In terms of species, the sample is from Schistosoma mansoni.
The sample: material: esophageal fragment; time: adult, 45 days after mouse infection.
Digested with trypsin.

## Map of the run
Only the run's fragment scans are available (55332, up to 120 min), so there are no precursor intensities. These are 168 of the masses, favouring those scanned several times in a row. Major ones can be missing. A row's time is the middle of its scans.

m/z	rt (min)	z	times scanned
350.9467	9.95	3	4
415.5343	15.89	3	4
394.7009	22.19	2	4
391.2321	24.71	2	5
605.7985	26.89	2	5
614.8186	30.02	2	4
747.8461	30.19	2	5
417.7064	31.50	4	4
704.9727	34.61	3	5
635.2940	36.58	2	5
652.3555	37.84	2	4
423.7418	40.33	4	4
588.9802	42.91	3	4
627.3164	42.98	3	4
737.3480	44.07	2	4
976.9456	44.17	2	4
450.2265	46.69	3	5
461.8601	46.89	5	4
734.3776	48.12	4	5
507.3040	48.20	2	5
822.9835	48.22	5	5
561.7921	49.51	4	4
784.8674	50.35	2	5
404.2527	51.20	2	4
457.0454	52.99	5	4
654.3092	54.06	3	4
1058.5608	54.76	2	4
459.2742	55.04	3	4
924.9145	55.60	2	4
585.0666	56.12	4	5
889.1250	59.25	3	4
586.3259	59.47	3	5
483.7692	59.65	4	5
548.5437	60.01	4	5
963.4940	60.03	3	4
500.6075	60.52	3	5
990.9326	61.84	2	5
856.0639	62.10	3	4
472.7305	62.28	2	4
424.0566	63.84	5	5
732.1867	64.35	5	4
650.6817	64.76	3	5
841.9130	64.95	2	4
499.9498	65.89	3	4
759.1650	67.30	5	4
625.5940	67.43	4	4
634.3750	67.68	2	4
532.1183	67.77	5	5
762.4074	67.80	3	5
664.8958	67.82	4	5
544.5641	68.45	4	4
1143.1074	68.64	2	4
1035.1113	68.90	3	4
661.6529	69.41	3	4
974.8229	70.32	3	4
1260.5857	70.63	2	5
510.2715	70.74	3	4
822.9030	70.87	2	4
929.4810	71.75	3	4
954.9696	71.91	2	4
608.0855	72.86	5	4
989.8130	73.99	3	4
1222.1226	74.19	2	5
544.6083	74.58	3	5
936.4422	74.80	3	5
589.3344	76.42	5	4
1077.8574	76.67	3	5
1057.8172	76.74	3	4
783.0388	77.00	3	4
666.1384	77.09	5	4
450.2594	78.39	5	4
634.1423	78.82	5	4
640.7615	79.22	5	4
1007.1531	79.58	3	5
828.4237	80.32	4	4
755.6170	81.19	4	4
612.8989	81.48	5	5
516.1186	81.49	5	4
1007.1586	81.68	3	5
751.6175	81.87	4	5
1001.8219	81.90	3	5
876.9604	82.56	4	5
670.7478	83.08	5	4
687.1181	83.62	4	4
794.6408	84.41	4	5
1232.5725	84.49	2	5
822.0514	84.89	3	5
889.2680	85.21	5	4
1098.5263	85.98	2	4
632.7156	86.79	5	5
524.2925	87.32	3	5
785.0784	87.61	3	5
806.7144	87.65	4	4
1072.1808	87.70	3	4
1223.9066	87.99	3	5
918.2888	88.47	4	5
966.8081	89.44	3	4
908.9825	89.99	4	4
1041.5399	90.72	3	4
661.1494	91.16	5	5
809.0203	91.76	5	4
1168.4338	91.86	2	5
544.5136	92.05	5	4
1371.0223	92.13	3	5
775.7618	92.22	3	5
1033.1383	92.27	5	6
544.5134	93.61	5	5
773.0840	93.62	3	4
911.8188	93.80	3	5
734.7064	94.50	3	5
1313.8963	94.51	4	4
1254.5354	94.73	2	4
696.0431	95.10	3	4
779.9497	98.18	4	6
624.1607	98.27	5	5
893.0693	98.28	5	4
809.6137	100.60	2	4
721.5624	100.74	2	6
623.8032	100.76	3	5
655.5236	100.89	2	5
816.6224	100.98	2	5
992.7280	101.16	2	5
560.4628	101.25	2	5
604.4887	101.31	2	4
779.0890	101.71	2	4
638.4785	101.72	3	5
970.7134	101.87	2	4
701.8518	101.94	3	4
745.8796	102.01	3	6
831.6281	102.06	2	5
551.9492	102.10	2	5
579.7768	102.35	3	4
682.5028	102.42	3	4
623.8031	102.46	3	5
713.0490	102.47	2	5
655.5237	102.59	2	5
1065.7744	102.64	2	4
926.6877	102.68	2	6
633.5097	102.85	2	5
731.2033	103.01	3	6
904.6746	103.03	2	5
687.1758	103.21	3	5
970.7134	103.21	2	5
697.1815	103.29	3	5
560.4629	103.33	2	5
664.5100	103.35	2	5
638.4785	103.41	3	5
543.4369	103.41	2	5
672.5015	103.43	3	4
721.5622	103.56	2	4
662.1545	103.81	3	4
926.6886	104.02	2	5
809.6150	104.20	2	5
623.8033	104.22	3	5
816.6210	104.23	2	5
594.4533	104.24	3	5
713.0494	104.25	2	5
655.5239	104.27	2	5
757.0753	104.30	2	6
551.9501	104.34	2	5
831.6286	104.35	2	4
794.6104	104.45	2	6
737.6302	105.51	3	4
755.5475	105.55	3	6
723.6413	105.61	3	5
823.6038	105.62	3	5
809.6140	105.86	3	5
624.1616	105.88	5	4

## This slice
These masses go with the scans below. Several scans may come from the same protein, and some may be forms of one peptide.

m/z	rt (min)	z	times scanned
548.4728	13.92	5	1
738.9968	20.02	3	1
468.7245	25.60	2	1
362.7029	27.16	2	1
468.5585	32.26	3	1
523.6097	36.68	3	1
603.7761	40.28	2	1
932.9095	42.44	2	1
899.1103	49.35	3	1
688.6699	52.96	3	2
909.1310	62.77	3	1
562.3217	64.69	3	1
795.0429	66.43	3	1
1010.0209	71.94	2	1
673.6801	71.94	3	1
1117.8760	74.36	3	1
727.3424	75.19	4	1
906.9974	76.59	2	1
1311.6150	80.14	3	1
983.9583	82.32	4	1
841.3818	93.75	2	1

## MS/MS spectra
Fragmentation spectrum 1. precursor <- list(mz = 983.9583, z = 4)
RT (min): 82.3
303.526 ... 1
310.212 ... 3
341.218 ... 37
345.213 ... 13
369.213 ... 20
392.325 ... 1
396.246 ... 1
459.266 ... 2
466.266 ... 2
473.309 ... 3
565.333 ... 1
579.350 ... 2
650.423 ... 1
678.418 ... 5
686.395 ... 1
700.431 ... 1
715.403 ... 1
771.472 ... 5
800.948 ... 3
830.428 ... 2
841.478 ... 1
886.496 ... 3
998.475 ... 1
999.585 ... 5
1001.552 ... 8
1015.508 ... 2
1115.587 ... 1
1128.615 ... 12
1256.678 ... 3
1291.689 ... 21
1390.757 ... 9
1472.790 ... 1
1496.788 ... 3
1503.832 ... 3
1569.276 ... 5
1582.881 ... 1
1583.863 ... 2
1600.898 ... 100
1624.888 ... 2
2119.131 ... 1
Likeliest peptide: DIQEPIMDAASSIGSSLSGNQSNGNSEQNPFANLAGGVR
Confidence in the match: tentative, 60%
Not ruled out: anything else, tentative, 40%
From: Ubiquilin 1,2, putative (G4M0X2), if the peptide is right
What each peak is: 459.266 [y5], 686.395 [y7 +NL], 1001.552 [y10 +PFA], 1115.587 [y11 +N]

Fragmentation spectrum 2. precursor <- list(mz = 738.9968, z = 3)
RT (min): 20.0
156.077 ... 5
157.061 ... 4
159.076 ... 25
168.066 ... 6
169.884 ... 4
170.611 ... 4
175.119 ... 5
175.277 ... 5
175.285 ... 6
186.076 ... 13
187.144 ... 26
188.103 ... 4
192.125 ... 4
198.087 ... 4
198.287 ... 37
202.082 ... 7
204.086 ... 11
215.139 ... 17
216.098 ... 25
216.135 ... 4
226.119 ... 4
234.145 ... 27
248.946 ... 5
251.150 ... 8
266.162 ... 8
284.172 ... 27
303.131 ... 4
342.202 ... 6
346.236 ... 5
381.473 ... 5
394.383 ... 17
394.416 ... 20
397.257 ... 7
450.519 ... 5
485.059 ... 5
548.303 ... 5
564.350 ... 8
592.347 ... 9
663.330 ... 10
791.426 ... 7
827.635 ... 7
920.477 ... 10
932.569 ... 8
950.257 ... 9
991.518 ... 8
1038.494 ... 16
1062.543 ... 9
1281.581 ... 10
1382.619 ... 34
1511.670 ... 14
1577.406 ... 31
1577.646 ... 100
Likeliest peptide: TGGSSNTVETNESC(cam)KDNSISK
Confidence in the match: confident, 99%
From: Putative non-canonical ubiquitin conjugating enzyme (A0A3Q0KTQ5)
What each peak is: 234.145 [y2 +SK], 548.303 [y5 +NSI], 663.330 [y6 +D], 791.426 [y7 +K], 1038.494 [y9 +SC(cam)], 1281.581 [y11 +NE], 1382.619 [y12 +T], 1511.670 [y13 +E], 159.076 [b2 +TG], 216.098 [b3 +G], 303.131 [b4 +S], 216.135 [y2-H2O], 198.087 [b3-H2O], 188.103 [a3], 202.082 [internal GGS]

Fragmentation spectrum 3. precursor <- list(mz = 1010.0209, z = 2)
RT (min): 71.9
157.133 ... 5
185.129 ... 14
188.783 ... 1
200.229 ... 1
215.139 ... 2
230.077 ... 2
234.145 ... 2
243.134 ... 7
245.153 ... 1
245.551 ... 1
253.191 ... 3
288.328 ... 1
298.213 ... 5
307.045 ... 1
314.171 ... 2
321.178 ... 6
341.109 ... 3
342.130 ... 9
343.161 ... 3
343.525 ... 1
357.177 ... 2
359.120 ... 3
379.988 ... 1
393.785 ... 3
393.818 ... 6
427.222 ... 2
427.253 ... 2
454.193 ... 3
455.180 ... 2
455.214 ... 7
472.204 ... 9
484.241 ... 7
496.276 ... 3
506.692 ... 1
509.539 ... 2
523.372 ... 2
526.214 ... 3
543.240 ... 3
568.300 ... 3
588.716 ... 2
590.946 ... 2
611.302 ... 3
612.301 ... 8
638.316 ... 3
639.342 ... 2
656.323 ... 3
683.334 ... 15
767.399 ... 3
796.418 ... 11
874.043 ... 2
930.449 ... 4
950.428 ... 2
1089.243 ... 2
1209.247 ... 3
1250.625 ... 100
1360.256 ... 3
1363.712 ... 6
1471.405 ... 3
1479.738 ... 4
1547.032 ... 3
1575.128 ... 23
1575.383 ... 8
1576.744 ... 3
Likeliest peptide: LALENDLPDEILAQYSSK
Confidence in the match: confident, 99%
From: Selenocysteine-specific elongation factor (A0A3Q0KTJ6)
What each peak is: 234.145 [y2 +SK], 321.178 [y3 +S], 484.241 [y4 +Y], 612.301 [y5 +Q], 683.334 [y6 +A], 796.418 [y7 +L], 1250.625 [y11], 1363.712 [y12 +L], 185.129 [b2 +LA], 298.213 [b3 +L], 427.253 [b4 +E], 656.323 [b6 +ND], 638.316 [b6-H2O], 157.133 [a2], 215.139 [internal LE-CO], 230.077 [internal ND], 243.134 [internal LE], 314.171 [internal ALE], 341.109 [internal END-H2O], 342.130 [internal PDE], 343.161 [internal NDL], 357.177 [internal LEN], 359.120 [internal END], 455.214 [internal LPDE], 472.204 [internal LEND], 568.300 [internal PDEIL]

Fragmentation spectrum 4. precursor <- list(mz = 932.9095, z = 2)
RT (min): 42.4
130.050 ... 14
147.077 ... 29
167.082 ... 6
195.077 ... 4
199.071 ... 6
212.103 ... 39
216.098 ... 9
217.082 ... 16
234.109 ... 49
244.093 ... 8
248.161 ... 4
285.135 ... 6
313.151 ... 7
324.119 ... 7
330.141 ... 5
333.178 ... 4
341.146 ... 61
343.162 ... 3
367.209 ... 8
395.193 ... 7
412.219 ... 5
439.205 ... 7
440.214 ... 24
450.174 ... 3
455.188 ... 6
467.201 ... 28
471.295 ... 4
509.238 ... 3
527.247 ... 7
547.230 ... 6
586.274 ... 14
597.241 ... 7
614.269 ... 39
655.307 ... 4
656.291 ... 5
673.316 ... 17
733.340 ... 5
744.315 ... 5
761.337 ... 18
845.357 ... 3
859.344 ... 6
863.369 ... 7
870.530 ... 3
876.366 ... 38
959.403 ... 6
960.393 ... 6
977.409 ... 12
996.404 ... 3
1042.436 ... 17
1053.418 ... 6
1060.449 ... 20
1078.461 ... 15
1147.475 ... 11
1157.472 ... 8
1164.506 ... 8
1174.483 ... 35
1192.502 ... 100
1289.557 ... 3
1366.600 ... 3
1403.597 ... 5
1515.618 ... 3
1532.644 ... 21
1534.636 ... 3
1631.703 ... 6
Likeliest peptide: NSQHFFDTTNPNEVSQ
Confidence in the match: confident, 99%
From: SBF2 domain-containing protein (G4M0L4)
What each peak is: 147.077 [y1 +Q], 234.109 [y2 +S], 333.178 [y3 +V], 673.316 [y6 +PNE], 330.141 [b3 +NSQ], 467.201 [b4 +H], 614.269 [b5 +F], 761.337 [b6 +F], 876.366 [b7 +D], 977.409 [b8 +T], 1078.461 [b9 +T], 1192.502 [b10 +N], 1289.557 [b11 +P], 1403.597 [b12 +N], 1532.644 [b13 +E], 1631.703 [b14 +V], 130.050 [y1-NH3], 216.098 [y2-H2O], 217.082 [y2-NH3], 655.307 [y6-H2O], 656.291 [y6-NH3], 450.174 [b4-NH3], 597.241 [b5-NH3], 744.315 [b6-NH3], 859.344 [b7-NH3], 959.403 [b8-H2O], 960.393 [b8-NH3], 1060.449 [b9-H2O], 1174.483 [b10-H2O], 1515.618 [b13-NH3], 439.205 [a4], 586.274 [a5], 733.340 [a6], 1164.506 [a10], 212.103 [internal NP], 244.093 [internal NE], 285.135 [internal HF], 313.151 [internal TNP], 341.146 [internal PNE], 343.162 [internal NEV], 440.214 [internal PNEV], 455.188 [internal NPNE], 527.247 [internal PNEVS], 547.230 [internal HFFD]

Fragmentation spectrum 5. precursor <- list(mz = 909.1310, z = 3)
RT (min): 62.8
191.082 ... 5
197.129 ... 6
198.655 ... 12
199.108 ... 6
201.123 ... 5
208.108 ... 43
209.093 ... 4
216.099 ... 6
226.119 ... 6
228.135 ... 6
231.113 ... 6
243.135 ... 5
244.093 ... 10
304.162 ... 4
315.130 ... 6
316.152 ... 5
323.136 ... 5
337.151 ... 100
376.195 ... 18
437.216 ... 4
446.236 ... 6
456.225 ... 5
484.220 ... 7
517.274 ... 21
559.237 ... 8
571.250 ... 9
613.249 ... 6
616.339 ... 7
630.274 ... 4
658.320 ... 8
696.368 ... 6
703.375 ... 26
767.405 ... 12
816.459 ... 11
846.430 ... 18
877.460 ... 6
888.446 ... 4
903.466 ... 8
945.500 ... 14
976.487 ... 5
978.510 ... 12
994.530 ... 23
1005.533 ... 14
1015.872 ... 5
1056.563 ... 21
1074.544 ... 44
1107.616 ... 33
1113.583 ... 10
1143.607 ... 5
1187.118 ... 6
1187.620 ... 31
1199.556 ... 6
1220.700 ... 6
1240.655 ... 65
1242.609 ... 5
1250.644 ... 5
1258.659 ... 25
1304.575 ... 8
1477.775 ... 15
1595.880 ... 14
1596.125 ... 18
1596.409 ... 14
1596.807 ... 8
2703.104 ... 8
Likeliest peptide: QPQFSQSINADRLPSPIEVIESNR
Confidence in the match: fairly confident, 90%
From: Sec24-related C, d (G4VKC5)
What each peak is: 376.195 [y3 +SNR], 846.430 [y7], 1056.563 [y9 +PI], 1143.607 [y10 +S], 1240.655 [y11 +P], 1005.533 [y18++], 1250.644 [y22++], 226.119 [b2 +QP], 208.108 [b2-H2O], 209.093 [b2-NH3], 337.151 [b3-NH3], 484.220 [b4-NH3], 571.250 [b5-NH3], 903.466 [prec-NH3+++]

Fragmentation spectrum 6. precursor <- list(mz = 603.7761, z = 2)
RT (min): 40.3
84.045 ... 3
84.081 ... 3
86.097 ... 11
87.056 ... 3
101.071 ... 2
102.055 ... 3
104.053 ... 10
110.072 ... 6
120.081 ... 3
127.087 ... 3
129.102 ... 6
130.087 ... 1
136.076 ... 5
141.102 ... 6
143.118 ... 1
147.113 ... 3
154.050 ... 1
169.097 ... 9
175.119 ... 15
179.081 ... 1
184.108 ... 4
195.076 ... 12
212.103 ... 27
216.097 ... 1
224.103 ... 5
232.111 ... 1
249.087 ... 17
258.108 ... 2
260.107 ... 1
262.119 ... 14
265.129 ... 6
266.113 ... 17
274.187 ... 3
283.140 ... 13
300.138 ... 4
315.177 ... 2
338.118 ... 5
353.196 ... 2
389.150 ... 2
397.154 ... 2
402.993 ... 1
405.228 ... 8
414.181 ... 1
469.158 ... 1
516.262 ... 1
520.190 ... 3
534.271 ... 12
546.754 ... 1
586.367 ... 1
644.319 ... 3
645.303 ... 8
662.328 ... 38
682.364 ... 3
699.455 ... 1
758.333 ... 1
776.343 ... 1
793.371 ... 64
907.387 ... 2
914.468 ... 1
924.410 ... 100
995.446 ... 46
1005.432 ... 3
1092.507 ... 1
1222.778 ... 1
Likeliest peptide: NPAMMQEMVR
Confidence in the match: confident, 99%
From: Ubiquilin 1,2, putative (G4M0X2)
What each peak is: 175.119 [y1 +R], 274.187 [y2 +V], 405.228 [y3 +M], 534.271 [y4 +E], 662.328 [y5 +Q], 793.371 [y6 +M], 924.410 [y7 +M], 995.446 [y8 +A], 1092.507 [y9 +P], 546.754 [y9++], 212.103 [b2 +NP], 283.140 [b3 +A], 414.181 [b4 +M], 516.262 [y4-H2O], 644.319 [y5-H2O], 645.303 [y5-NH3], 776.343 [y6-NH3], 907.387 [y7-NH3], 195.076 [b2-NH3], 265.129 [b3-H2O], 266.113 [b3-NH3], 397.154 [b4-NH3], 87.056 [a1], 184.108 [a2], 141.102 [internal PA-CO], 169.097 [internal PA], 232.111 [internal MQ-CO], 258.108 [internal QE], 260.107 [internal MQ], 300.138 [internal PAM], 389.150 [internal MQE], 520.190 [internal MMQE], 84.045 [imm(E-H2O)], 101.071 [imm(Q)], 102.055 [imm(E)], 104.053 [imm(M)]

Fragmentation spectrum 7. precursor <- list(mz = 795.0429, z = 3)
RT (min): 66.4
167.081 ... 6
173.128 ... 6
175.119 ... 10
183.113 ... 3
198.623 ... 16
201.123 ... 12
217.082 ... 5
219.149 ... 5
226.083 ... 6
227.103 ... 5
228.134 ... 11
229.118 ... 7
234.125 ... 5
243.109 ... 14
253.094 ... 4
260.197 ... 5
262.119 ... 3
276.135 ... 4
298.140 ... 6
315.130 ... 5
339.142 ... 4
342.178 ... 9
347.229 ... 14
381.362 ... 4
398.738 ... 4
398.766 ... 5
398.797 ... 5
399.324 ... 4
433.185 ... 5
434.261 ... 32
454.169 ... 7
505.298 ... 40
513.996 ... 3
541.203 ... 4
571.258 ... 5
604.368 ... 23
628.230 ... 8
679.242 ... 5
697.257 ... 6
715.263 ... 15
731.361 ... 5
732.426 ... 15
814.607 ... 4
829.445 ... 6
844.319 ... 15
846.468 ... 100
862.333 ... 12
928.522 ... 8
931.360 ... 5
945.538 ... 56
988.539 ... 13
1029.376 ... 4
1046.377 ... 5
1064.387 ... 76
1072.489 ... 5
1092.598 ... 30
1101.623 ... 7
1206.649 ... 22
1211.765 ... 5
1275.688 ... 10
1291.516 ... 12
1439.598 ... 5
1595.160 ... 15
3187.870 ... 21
Likeliest peptide: NSHDSSSFSDLNFVNQVASSLK
Confidence in the match: confident, 99%
From: Endoplasmic reticulum lectin 1 (A0A5K4EQW6)
What each peak is: 260.197 [y2 +LK], 347.229 [y3 +S], 434.261 [y4 +S], 505.298 [y5 +A], 604.368 [y6 +V], 732.426 [y7 +Q], 846.468 [y8 +N], 945.538 [y9 +V], 1092.598 [y10 +F], 1206.649 [y11 +N], 339.142 [b3 +NSH], 454.169 [b4 +D], 541.203 [b5 +S], 628.230 [b6 +S], 715.263 [b7 +S], 862.333 [b8 +F], 1064.387 [b10 +SD], 1291.516 [b12 +LN], 829.445 [y8-NH3], 697.257 [b7-H2O], 844.319 [b8-H2O], 931.360 [b9-H2O], 1046.377 [b10-H2O], 173.128 [internal SL-CO], 183.113 [internal SL-H2O], 201.123 [internal SL], 228.134 [internal LN], 229.118 [internal DL], 234.125 [internal NF-CO], 243.109 [internal NQ], 253.094 [internal HD], 262.119 [internal NF], 342.178 [internal VNQ]

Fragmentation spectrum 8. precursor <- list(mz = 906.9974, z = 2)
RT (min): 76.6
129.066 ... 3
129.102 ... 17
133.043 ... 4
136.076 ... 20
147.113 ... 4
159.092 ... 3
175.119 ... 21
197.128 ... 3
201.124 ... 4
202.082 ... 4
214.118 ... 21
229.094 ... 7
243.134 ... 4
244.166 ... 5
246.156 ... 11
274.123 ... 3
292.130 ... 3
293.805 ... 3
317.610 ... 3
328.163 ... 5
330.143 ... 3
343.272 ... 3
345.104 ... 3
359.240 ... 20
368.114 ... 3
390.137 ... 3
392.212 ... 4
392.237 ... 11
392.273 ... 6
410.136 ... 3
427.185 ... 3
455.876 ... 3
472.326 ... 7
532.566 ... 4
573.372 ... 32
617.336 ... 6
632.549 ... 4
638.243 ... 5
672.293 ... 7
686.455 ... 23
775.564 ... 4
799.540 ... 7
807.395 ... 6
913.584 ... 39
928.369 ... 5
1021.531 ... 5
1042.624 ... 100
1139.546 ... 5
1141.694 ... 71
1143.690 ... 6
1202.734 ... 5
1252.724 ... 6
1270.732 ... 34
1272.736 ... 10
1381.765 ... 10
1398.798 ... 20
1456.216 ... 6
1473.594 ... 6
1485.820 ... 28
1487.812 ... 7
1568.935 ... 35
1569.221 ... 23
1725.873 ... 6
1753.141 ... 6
Likeliest peptide: VNNSQEVENLITLLAR
Confidence in the match: confident, 99%
From: Selenocysteine-specific elongation factor (A0A3Q0KTJ6)
What each peak is: 175.119 [y1 +R], 246.156 [y2 +A], 359.240 [y3 +L], 472.326 [y4 +L], 573.372 [y5 +T], 686.455 [y6 +I], 799.540 [y7 +L], 913.584 [y8 +N], 1042.624 [y9 +E], 1141.694 [y10 +V], 1270.732 [y11 +E], 1398.798 [y12 +Q], 1485.820 [y13 +S], 214.118 [b2 +VN], 328.163 [b3 +N], 672.293 [b6 +SQE], 1252.724 [y11-H2O], 1381.765 [y12-NH3], 202.082 [internal NS], 229.094 [internal NN], 330.143 [internal NSQ]

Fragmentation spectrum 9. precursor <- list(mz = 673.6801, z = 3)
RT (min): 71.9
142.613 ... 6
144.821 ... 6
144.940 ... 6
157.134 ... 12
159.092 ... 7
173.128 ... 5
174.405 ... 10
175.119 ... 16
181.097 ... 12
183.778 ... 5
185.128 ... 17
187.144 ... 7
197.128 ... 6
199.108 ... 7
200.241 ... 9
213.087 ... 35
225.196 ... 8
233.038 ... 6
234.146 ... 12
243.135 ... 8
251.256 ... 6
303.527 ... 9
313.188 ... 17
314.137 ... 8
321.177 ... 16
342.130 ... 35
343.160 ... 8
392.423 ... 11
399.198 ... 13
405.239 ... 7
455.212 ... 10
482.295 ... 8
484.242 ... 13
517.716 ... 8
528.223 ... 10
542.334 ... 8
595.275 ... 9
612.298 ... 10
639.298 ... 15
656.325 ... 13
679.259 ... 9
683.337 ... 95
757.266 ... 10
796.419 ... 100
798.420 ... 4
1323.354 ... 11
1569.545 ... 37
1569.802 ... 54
The same neutral mass as scan 3, in a different charge state and at about the same time. Shared peaks include that scan's b2, b6, y2, y3, y4, y5, y6 and y7.
Likeliest peptide: LALENDLPDEILAQYSSK
Confidence in the match: fairly confident, 90%
From: Selenocysteine-specific elongation factor (A0A3Q0KTJ6)
What each peak is: 234.146 [y2 +SK], 321.177 [y3 +S], 484.242 [y4 +Y], 612.298 [y5 +Q], 683.337 [y6 +A], 796.419 [y7 +L], 185.128 [b2 +LA], 656.325 [b6], 595.275 [y5-NH3], 639.298 [b6-NH3], 157.134 [a2], 213.087 [internal PD], 243.135 [internal LE], 313.188 [internal LAQ], 342.130 [internal PDE], 343.160 [internal NDL], 455.212 [internal LPDE]

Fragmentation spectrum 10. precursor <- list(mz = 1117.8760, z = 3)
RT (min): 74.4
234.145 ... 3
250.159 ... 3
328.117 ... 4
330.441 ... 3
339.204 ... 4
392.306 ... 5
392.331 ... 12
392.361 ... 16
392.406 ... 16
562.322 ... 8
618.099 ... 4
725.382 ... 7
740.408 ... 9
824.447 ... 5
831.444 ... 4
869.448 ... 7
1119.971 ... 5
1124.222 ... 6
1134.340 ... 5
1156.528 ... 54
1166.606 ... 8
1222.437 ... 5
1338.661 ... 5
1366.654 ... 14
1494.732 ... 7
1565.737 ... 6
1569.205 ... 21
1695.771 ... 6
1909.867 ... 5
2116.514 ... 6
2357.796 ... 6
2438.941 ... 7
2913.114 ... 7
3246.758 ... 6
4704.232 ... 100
Likeliest peptide: (pyro)-QRYPVIEGDDPIQAETDFQNDIVYSQLSK
Confidence in the match: fairly confident, 90%
From: SBF2 domain-containing protein (G4M0L4)
What each peak is: 234.145 [y2 +SK], 562.322 [y5 +SQL], 725.382 [y6 +Y], 824.447 [y7 +V], 1166.606 [y10 +NDI], 740.408 [b6], 869.448 [b7 +E], 1156.528 [b10 +GDD], 1366.654 [b12 +PI], 1494.732 [b13 +Q], 1565.737 [b14 +A], 1338.661 [a12], 339.204 [internal PIQ]

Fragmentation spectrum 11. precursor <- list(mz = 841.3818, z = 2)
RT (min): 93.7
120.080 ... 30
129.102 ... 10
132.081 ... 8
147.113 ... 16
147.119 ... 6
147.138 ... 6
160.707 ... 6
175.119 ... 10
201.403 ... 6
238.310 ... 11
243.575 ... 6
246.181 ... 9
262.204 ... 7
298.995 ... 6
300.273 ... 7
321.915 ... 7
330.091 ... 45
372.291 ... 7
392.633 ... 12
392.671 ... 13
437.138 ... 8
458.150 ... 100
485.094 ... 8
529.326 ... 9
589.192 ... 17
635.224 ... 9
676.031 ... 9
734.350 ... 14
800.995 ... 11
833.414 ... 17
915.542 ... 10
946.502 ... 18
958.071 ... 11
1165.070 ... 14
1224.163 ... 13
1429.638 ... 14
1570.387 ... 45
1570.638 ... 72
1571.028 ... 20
Likeliest peptide: C(pyrocam)WQMFLVNQMDVK
Confidence in the match: leaning, 75%
Not ruled out: anything else, doubtful, 25%
From: Sec24-related C, d (G4VKC5), if the peptide is right
What each peak is: 147.113 [y1 +K], 246.181 [y2 +V], 734.350 [y6], 833.414 [y7 +V], 946.502 [y8 +L], 330.091 [b2 +C(pyrocam)W], 458.150 [b3 +Q], 589.192 [b4 +M], 129.102 [y1-H2O], 120.080 [imm(F)]

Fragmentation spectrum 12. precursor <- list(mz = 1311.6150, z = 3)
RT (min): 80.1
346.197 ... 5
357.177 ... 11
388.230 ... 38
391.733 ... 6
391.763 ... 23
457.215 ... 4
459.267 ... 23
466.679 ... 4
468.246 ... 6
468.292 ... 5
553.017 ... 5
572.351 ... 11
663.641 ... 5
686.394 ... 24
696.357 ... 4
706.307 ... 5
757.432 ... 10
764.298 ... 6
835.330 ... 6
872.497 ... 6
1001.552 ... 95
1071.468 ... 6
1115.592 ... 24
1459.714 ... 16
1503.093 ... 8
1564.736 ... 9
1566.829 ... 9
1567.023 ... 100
Likeliest peptide: DIQEPIMDAASSIGSSLSGNQSNGNSEQNPFANLAGGVR
Confidence in the match: fairly confident, 90%
From: Ubiquilin 1,2, putative (G4M0X2)
What each peak is: 388.230 [y4], 459.267 [y5 +A], 572.351 [y6 +L], 686.394 [y7 +N], 757.432 [y8 +A], 1001.552 [y10 +PF], 1115.592 [y11 +N], 357.177 [b3 +DIQ], 696.357 [b6 +EPI], 457.215 [internal PIMD], 468.246 [internal IQEP]

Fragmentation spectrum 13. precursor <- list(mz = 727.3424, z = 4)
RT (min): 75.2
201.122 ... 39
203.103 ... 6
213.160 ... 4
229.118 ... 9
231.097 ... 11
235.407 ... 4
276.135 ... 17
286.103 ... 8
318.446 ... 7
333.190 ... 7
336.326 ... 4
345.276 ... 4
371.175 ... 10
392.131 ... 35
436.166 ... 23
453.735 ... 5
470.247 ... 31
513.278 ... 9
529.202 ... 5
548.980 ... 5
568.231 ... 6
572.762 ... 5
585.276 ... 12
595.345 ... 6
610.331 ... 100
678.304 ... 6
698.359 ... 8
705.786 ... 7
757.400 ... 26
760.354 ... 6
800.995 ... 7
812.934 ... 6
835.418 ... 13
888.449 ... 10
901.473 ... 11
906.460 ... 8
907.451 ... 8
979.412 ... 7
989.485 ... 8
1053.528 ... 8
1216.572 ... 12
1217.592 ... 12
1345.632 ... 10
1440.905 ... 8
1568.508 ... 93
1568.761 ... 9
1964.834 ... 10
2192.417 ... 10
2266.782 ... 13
Likeliest peptide: FQC(cam)PLC(cam)NGLTEVAAEYFAHLDHTGR
Confidence in the match: fairly confident, 90%
From: Sec24-related C, d (G4VKC5)
What each peak is: 333.190 [y3 +TGR], 470.247 [y4 +H], 585.276 [y5 +D], 698.359 [y6 +L], 835.418 [y7 +H], 906.460 [y8 +A], 453.735 [y8++], 1053.528 [y9 +F], 1345.632 [y11 +EY], 276.135 [b2 +FQ], 436.166 [b3 +C(cam)], 888.449 [y8-H2O], 1568.761 [y14-H2O], 371.175 [internal C(cam)PL]

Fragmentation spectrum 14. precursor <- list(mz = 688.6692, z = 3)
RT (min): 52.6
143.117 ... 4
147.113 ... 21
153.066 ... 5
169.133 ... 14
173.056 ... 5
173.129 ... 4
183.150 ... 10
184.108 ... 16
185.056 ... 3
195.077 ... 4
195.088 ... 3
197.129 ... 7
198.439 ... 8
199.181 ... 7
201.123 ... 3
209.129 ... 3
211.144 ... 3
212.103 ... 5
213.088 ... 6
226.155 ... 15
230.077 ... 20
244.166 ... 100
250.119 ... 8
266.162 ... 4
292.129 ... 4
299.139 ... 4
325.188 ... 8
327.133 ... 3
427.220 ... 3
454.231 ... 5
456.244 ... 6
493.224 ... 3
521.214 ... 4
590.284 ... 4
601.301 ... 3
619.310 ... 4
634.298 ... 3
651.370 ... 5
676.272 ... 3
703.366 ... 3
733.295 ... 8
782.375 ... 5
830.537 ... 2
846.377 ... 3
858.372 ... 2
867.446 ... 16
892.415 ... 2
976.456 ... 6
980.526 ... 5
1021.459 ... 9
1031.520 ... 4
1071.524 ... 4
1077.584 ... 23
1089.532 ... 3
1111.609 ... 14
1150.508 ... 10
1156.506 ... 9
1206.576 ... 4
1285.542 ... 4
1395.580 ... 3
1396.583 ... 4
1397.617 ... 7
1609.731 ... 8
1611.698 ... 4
Likeliest peptide: NPPVQEFYLGHYYPDPK
Confidence in the match: confident, 99%
From: Endoplasmic reticulum lectin 1 (A0A5K4EQW6)
What each peak is: 147.113 [y1 +K], 244.166 [y2 +P], 456.244 [y4 +PD], 619.310 [y5 +Y], 782.375 [y6 +Y], 976.456 [y8 +GH], 1089.532 [y9 +L], 212.103 [b2 +NP], 226.155 [y2-H2O], 601.301 [y5-H2O], 195.077 [b2-NH3], 292.129 [b3-NH3], 1071.524 [b9-NH3], 184.108 [a2], 325.188 [internal PVQ], 454.231 [internal PVQE], 521.214 [internal GHYY]

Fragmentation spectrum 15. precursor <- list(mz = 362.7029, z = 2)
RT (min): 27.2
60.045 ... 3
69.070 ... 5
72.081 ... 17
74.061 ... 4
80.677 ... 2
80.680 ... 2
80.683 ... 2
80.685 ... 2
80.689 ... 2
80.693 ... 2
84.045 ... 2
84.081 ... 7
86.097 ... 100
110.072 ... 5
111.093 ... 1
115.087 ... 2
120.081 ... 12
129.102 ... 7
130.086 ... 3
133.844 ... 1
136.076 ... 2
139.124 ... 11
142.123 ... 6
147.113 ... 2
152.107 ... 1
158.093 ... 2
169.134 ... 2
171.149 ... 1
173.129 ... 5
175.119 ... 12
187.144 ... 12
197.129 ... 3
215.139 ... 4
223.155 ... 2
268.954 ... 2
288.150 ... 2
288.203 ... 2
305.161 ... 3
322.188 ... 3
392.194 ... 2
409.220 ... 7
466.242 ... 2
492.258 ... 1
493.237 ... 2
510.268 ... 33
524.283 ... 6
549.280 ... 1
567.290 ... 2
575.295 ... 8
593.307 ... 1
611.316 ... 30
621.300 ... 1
Likeliest peptide: no peptide assigned

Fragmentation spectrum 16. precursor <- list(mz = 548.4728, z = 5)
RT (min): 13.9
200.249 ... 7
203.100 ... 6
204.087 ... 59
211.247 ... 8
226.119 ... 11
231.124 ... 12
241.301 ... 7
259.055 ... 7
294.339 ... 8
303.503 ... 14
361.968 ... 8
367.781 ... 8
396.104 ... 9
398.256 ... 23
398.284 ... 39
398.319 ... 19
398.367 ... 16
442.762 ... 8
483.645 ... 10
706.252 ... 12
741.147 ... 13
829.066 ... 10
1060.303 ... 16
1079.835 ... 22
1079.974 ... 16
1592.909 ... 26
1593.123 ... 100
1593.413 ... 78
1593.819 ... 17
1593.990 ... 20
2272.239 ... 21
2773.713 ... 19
Likeliest peptide: unidentified

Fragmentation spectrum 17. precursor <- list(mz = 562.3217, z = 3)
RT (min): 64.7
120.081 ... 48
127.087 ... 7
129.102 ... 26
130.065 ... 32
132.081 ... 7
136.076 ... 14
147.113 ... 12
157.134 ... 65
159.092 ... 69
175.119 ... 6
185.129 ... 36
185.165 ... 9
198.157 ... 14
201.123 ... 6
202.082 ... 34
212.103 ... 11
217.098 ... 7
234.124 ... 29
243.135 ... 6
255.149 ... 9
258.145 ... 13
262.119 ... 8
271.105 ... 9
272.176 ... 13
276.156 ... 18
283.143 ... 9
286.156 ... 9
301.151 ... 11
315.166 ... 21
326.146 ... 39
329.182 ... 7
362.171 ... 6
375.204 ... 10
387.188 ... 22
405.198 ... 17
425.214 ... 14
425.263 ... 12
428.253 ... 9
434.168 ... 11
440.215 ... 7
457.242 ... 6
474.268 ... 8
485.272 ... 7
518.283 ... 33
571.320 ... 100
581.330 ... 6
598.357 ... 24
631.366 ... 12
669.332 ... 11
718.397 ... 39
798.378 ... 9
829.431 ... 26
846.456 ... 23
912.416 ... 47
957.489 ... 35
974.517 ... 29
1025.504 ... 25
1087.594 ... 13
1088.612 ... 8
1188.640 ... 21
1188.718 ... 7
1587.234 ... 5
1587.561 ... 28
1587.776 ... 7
Likeliest peptide: ALVSNLLQQSLIEEK
Confidence in the match: confident, 99%
From: SBF2 domain-containing protein (G4M0L4)
What each peak is: 147.113 [y1 +K], 276.156 [y2 +E], 405.198 [y3 +E], 518.283 [y4 +I], 631.366 [y5 +L], 718.397 [y6 +S], 846.456 [y7 +Q], 974.517 [y8 +Q], 1087.594 [y9 +L], 185.129 [b2 +AL], 485.272 [b5 +VSN], 598.357 [b6 +L], 129.102 [y1-H2O], 258.145 [y2-H2O], 387.188 [y3-H2O], 829.431 [y7-NH3], 957.489 [y8-NH3], 581.330 [b6-NH3], 157.134 [a2], 283.143 [internal VSN-H2O], 301.151 [internal VSN], 315.166 [internal SNL], 329.182 [internal QSL], 428.253 [internal SNLL], 457.242 [internal LQQS]
Likely co-fragmented peptide: NFLVWINEEDHIR, charge 3, m/z 562.29; its peaks: 175.119 [y1], 262.119 [b2], 375.204 [b3], 425.263 [y3], 474.268 [b4], 669.332 [y5], 798.378 [y6], 912.416 [y7], 1025.504 [y8]

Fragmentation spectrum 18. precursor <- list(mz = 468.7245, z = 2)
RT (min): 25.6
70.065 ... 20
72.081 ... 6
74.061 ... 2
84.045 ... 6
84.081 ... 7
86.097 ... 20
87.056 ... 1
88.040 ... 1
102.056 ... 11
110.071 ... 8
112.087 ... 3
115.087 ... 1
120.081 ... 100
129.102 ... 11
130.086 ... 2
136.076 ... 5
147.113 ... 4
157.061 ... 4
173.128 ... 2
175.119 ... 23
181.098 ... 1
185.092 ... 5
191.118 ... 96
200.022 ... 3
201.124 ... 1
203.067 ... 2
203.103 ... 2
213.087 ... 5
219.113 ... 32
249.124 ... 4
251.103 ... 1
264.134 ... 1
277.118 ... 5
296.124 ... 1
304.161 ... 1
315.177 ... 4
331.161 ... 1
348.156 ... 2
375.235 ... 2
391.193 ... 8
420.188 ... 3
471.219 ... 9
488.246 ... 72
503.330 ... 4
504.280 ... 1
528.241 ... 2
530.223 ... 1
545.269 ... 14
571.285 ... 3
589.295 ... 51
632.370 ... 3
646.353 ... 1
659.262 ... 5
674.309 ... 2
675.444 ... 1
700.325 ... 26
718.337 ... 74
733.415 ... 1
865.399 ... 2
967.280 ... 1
Likeliest peptide: AFETPSER
Confidence in the match: confident, 99%
From: Ubiquilin 1,2, putative (G4M0X2)
What each peak is: 175.119 [y1 +R], 304.161 [y2 +E], 391.193 [y3 +S], 488.246 [y4 +P], 589.295 [y5 +T], 718.337 [y6 +E], 865.399 [y7 +F], 219.113 [b2 +AF], 348.156 [b3 +E], 471.219 [y4-NH3], 571.285 [y5-H2O], 700.325 [y6-H2O], 528.241 [b5-H2O], 191.118 [a2], 185.092 [internal PS], 249.124 [internal FE-CO], 277.118 [internal FE], 70.065 [imm(P)], 74.061 [imm(T)], 84.045 [imm(E-H2O)], 102.056 [imm(E)], 112.087 [imm(R-NH3)], 120.081 [imm(F)]
Likely co-fragmented peptide: ERDEELESLRK, charge 3, m/z 468.58; its peaks: 147.113 [y1], 503.330 [y4], 530.223 [b4], 632.370 [y5], 659.262 [b5]

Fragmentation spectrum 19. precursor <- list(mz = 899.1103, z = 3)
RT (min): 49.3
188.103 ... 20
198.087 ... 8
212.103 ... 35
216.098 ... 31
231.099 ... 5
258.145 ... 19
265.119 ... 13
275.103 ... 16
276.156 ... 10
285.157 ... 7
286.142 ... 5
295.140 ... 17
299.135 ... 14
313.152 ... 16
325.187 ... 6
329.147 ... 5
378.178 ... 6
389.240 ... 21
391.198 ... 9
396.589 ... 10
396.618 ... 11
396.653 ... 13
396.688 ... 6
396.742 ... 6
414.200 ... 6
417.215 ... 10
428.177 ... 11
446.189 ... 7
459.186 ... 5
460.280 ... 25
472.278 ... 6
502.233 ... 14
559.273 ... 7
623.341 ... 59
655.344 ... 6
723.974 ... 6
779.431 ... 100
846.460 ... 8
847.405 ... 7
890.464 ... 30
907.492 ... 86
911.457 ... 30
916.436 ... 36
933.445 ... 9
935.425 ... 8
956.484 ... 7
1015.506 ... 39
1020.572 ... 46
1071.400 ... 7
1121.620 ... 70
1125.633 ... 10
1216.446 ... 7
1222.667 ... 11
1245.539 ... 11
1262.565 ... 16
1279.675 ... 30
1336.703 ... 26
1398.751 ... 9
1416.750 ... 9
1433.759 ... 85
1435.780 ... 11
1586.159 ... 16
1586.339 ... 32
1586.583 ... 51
Likeliest peptide: NTTELKNDVC(cam)SPGGTTIQGVYALEK
Confidence in the match: confident, 99%
From: pyrroline-5-carboxylate reductase (G4V8Z5)
What each peak is: 276.156 [y2 +EK], 389.240 [y3 +L], 460.280 [y4 +A], 623.341 [y5 +Y], 779.431 [y7 +GV], 907.492 [y8 +Q], 1020.572 [y9 +I], 1121.620 [y10 +T], 1222.667 [y11 +T], 1336.703 [y13 +GG], 1433.759 [y14 +P], 216.098 [b2 +NT], 446.189 [b4 +TE], 559.273 [b5 +L], 916.436 [b8 +KND], 1015.506 [b9 +V], 1262.565 [b11 +C(cam)S], 258.145 [y2-H2O], 1416.750 [y14-NH3], 198.087 [b2-H2O], 299.135 [b3-H2O], 428.177 [b4-H2O], 1245.539 [b11-NH3], 188.103 [a2], 212.103 [internal PGG], 231.099 [internal TE], 285.157 [internal QGV], 313.152 [internal PGGT], 329.147 [internal NDV], 391.198 [internal GVYA], 414.200 [internal PGGTT], 472.278 [internal TELK]

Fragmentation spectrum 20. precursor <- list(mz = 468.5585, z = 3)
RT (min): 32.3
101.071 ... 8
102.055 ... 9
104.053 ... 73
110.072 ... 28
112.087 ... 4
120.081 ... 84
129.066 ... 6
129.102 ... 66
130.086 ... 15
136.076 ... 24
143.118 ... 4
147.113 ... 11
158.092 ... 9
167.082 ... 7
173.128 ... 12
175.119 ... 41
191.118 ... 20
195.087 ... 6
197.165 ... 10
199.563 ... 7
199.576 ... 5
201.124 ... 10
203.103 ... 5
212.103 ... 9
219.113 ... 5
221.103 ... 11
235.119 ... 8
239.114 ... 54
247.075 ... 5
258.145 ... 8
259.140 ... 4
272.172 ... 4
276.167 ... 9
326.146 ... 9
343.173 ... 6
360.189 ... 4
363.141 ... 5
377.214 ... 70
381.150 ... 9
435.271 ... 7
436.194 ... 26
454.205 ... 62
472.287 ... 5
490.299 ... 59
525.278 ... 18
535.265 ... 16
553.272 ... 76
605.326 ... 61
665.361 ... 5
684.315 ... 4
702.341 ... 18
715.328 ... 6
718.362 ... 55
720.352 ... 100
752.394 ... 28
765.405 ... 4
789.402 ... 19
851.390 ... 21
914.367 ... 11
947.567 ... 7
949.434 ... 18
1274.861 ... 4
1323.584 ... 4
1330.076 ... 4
Likeliest peptide: THSQVMDDLTTR
Confidence in the match: confident, 99%
From: Sec24-related C, d (G4VKC5)
What each peak is: 175.119 [y1 +R], 276.167 [y2 +T], 377.214 [y3 +T], 490.299 [y4 +L], 605.326 [y5 +D], 720.352 [y6 +D], 851.390 [y7 +M], 239.114 [b2 +TH], 326.146 [b3 +S], 454.205 [b4 +Q], 553.272 [b5 +V], 684.315 [b6 +M], 914.367 [b8 +DD], 158.092 [y1-NH3], 259.140 [y2-NH3], 360.189 [y3-NH3], 472.287 [y4-H2O], 702.341 [y6-H2O], 221.103 [b2-H2O], 436.194 [b4-H2O], 535.265 [b5-H2O], 525.278 [a5], 203.103 [internal TT], 247.075 [internal MD], 101.071 [imm(Q)], 104.053 [imm(M)], 110.072 [imm(H)], 112.087 [imm(R-NH3)]

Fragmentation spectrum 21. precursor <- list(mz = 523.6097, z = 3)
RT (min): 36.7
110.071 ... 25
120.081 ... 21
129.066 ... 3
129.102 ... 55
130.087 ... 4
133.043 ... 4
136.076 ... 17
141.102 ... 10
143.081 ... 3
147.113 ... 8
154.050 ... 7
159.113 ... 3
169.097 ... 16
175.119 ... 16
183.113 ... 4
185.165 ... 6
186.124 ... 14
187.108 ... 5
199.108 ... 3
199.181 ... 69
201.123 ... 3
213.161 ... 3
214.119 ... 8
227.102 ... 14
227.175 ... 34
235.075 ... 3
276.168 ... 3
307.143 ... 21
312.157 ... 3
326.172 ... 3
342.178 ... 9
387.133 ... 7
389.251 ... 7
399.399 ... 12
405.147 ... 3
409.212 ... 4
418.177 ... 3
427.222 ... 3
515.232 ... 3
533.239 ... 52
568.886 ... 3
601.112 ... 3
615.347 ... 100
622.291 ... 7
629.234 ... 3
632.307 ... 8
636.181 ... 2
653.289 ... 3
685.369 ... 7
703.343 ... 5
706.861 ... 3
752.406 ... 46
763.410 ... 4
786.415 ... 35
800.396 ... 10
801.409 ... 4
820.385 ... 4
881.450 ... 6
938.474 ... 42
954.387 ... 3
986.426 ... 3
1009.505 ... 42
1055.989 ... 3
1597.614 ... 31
Likeliest peptide: LLVSM(ox)AGEHPELTR
Confidence in the match: confident, 99%
From: TraB domain-containing protein (A0A3Q0KFR2)
What each peak is: 175.119 [y1 +R], 276.168 [y2 +T], 389.251 [y3 +L], 615.347 [y5 +PE], 752.406 [y6 +H], 881.450 [y7 +E], 938.474 [y8 +G], 1009.505 [y9 +A], 622.291 [y11++ +SM(ox)], 227.175 [b2 +LL], 186.124 [y3-H2O++], 199.181 [a2], 129.066 [internal AG], 159.113 [internal VS-CO], 169.097 [internal VS-H2O], 185.165 [internal LV-CO], 187.108 [internal VS], 199.108 [internal PE-CO], 213.161 [internal LV], 227.102 [internal PE], 235.075 [internal SM(ox)], 405.147 [internal M(ox)AGE], 110.071 [imm(H)]

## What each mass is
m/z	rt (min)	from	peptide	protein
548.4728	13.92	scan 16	unknown	-
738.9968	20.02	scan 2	TGGSSNTVETNESC(cam)KDNSISK	Putative non-canonical ubiquitin conjugating enzyme (A0A3Q0KTQ5)
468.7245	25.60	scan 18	AFETPSER	Ubiquilin 1,2, putative (G4M0X2)
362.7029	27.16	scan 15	unknown	-
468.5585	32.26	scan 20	THSQVMDDLTTR	Sec24-related C, d (G4VKC5)
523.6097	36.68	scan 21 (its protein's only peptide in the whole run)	LLVSM(ox)AGEHPELTR	TraB domain-containing protein (A0A3Q0KFR2) (rests on one peptide)
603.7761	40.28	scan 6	NPAMMQEMVR	Ubiquilin 1,2, putative (G4M0X2)
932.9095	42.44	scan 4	NSQHFFDTTNPNEVSQ	SBF2 domain-containing protein (G4M0L4)
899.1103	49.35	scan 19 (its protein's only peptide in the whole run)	NTTELKNDVC(cam)SPGGTTIQGVYALEK	pyrroline-5-carboxylate reductase (G4V8Z5) (rests on one peptide)
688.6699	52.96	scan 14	NPPVQEFYLGHYYPDPK	Endoplasmic reticulum lectin 1 (A0A5K4EQW6)
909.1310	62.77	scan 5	QPQFSQSINADRLPSPIEVIESNR	Sec24-related C, d (G4VKC5)
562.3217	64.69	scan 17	ALVSNLLQQSLIEEK	SBF2 domain-containing protein (G4M0L4)
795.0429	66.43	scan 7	NSHDSSSFSDLNFVNQVASSLK	Endoplasmic reticulum lectin 1 (A0A5K4EQW6)
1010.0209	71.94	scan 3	LALENDLPDEILAQYSSK	Selenocysteine-specific elongation factor (A0A3Q0KTJ6)
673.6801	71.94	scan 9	LALENDLPDEILAQYSSK	Selenocysteine-specific elongation factor (A0A3Q0KTJ6)
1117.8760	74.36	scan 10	(pyro)-QRYPVIEGDDPIQAETDFQNDIVYSQLSK	SBF2 domain-containing protein (G4M0L4)
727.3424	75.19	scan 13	FQC(cam)PLC(cam)NGLTEVAAEYFAHLDHTGR	Sec24-related C, d (G4VKC5)
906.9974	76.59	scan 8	VNNSQEVENLITLLAR	Selenocysteine-specific elongation factor (A0A3Q0KTJ6)
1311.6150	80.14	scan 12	DIQEPIMDAASSIGSSLSGNQSNGNSEQNPFANLAGGVR	Ubiquilin 1,2, putative (G4M0X2)
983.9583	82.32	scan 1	DIQEPIMDAASSIGSSLSGNQSNGNSEQNPFANLAGGVR (uncertain)	Ubiquilin 1,2, putative (G4M0X2), if the peptide is right
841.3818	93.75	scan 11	C(pyrocam)WQMFLVNQMDVK (uncertain)	Sec24-related C, d (G4VKC5), if the peptide is right

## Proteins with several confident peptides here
- Scans 3, 8 and 9: 2 peptides of Selenocysteine-specific elongation factor (A0A3Q0KTJ6). These scans cover residues 187-202 and 499-516 of its 546 residues.
- Scans 4, 10 and 17: 3 peptides of SBF2 domain-containing protein (G4M0L4). These scans cover residues 143-157, 275-303 and 342-357 of its 357 residues.
- Scans 5, 13 and 20: 3 peptides of Sec24-related C, d (G4VKC5). These scans cover residues 165-188, 295-319 and 739-750 of its 980 residues. Scan 11 may belong here too.
- Scans 6, 12 and 18: 3 peptides of Ubiquilin 1,2, putative (G4M0X2). These scans cover residues 35-42, 194-203 and 228-266 of its 543 residues. Scan 1 may belong here too.
- Scans 7 and 14: 2 peptides of Endoplasmic reticulum lectin 1 (A0A5K4EQW6). These scans cover residues 130-146 and 330-351 of its 522 residues.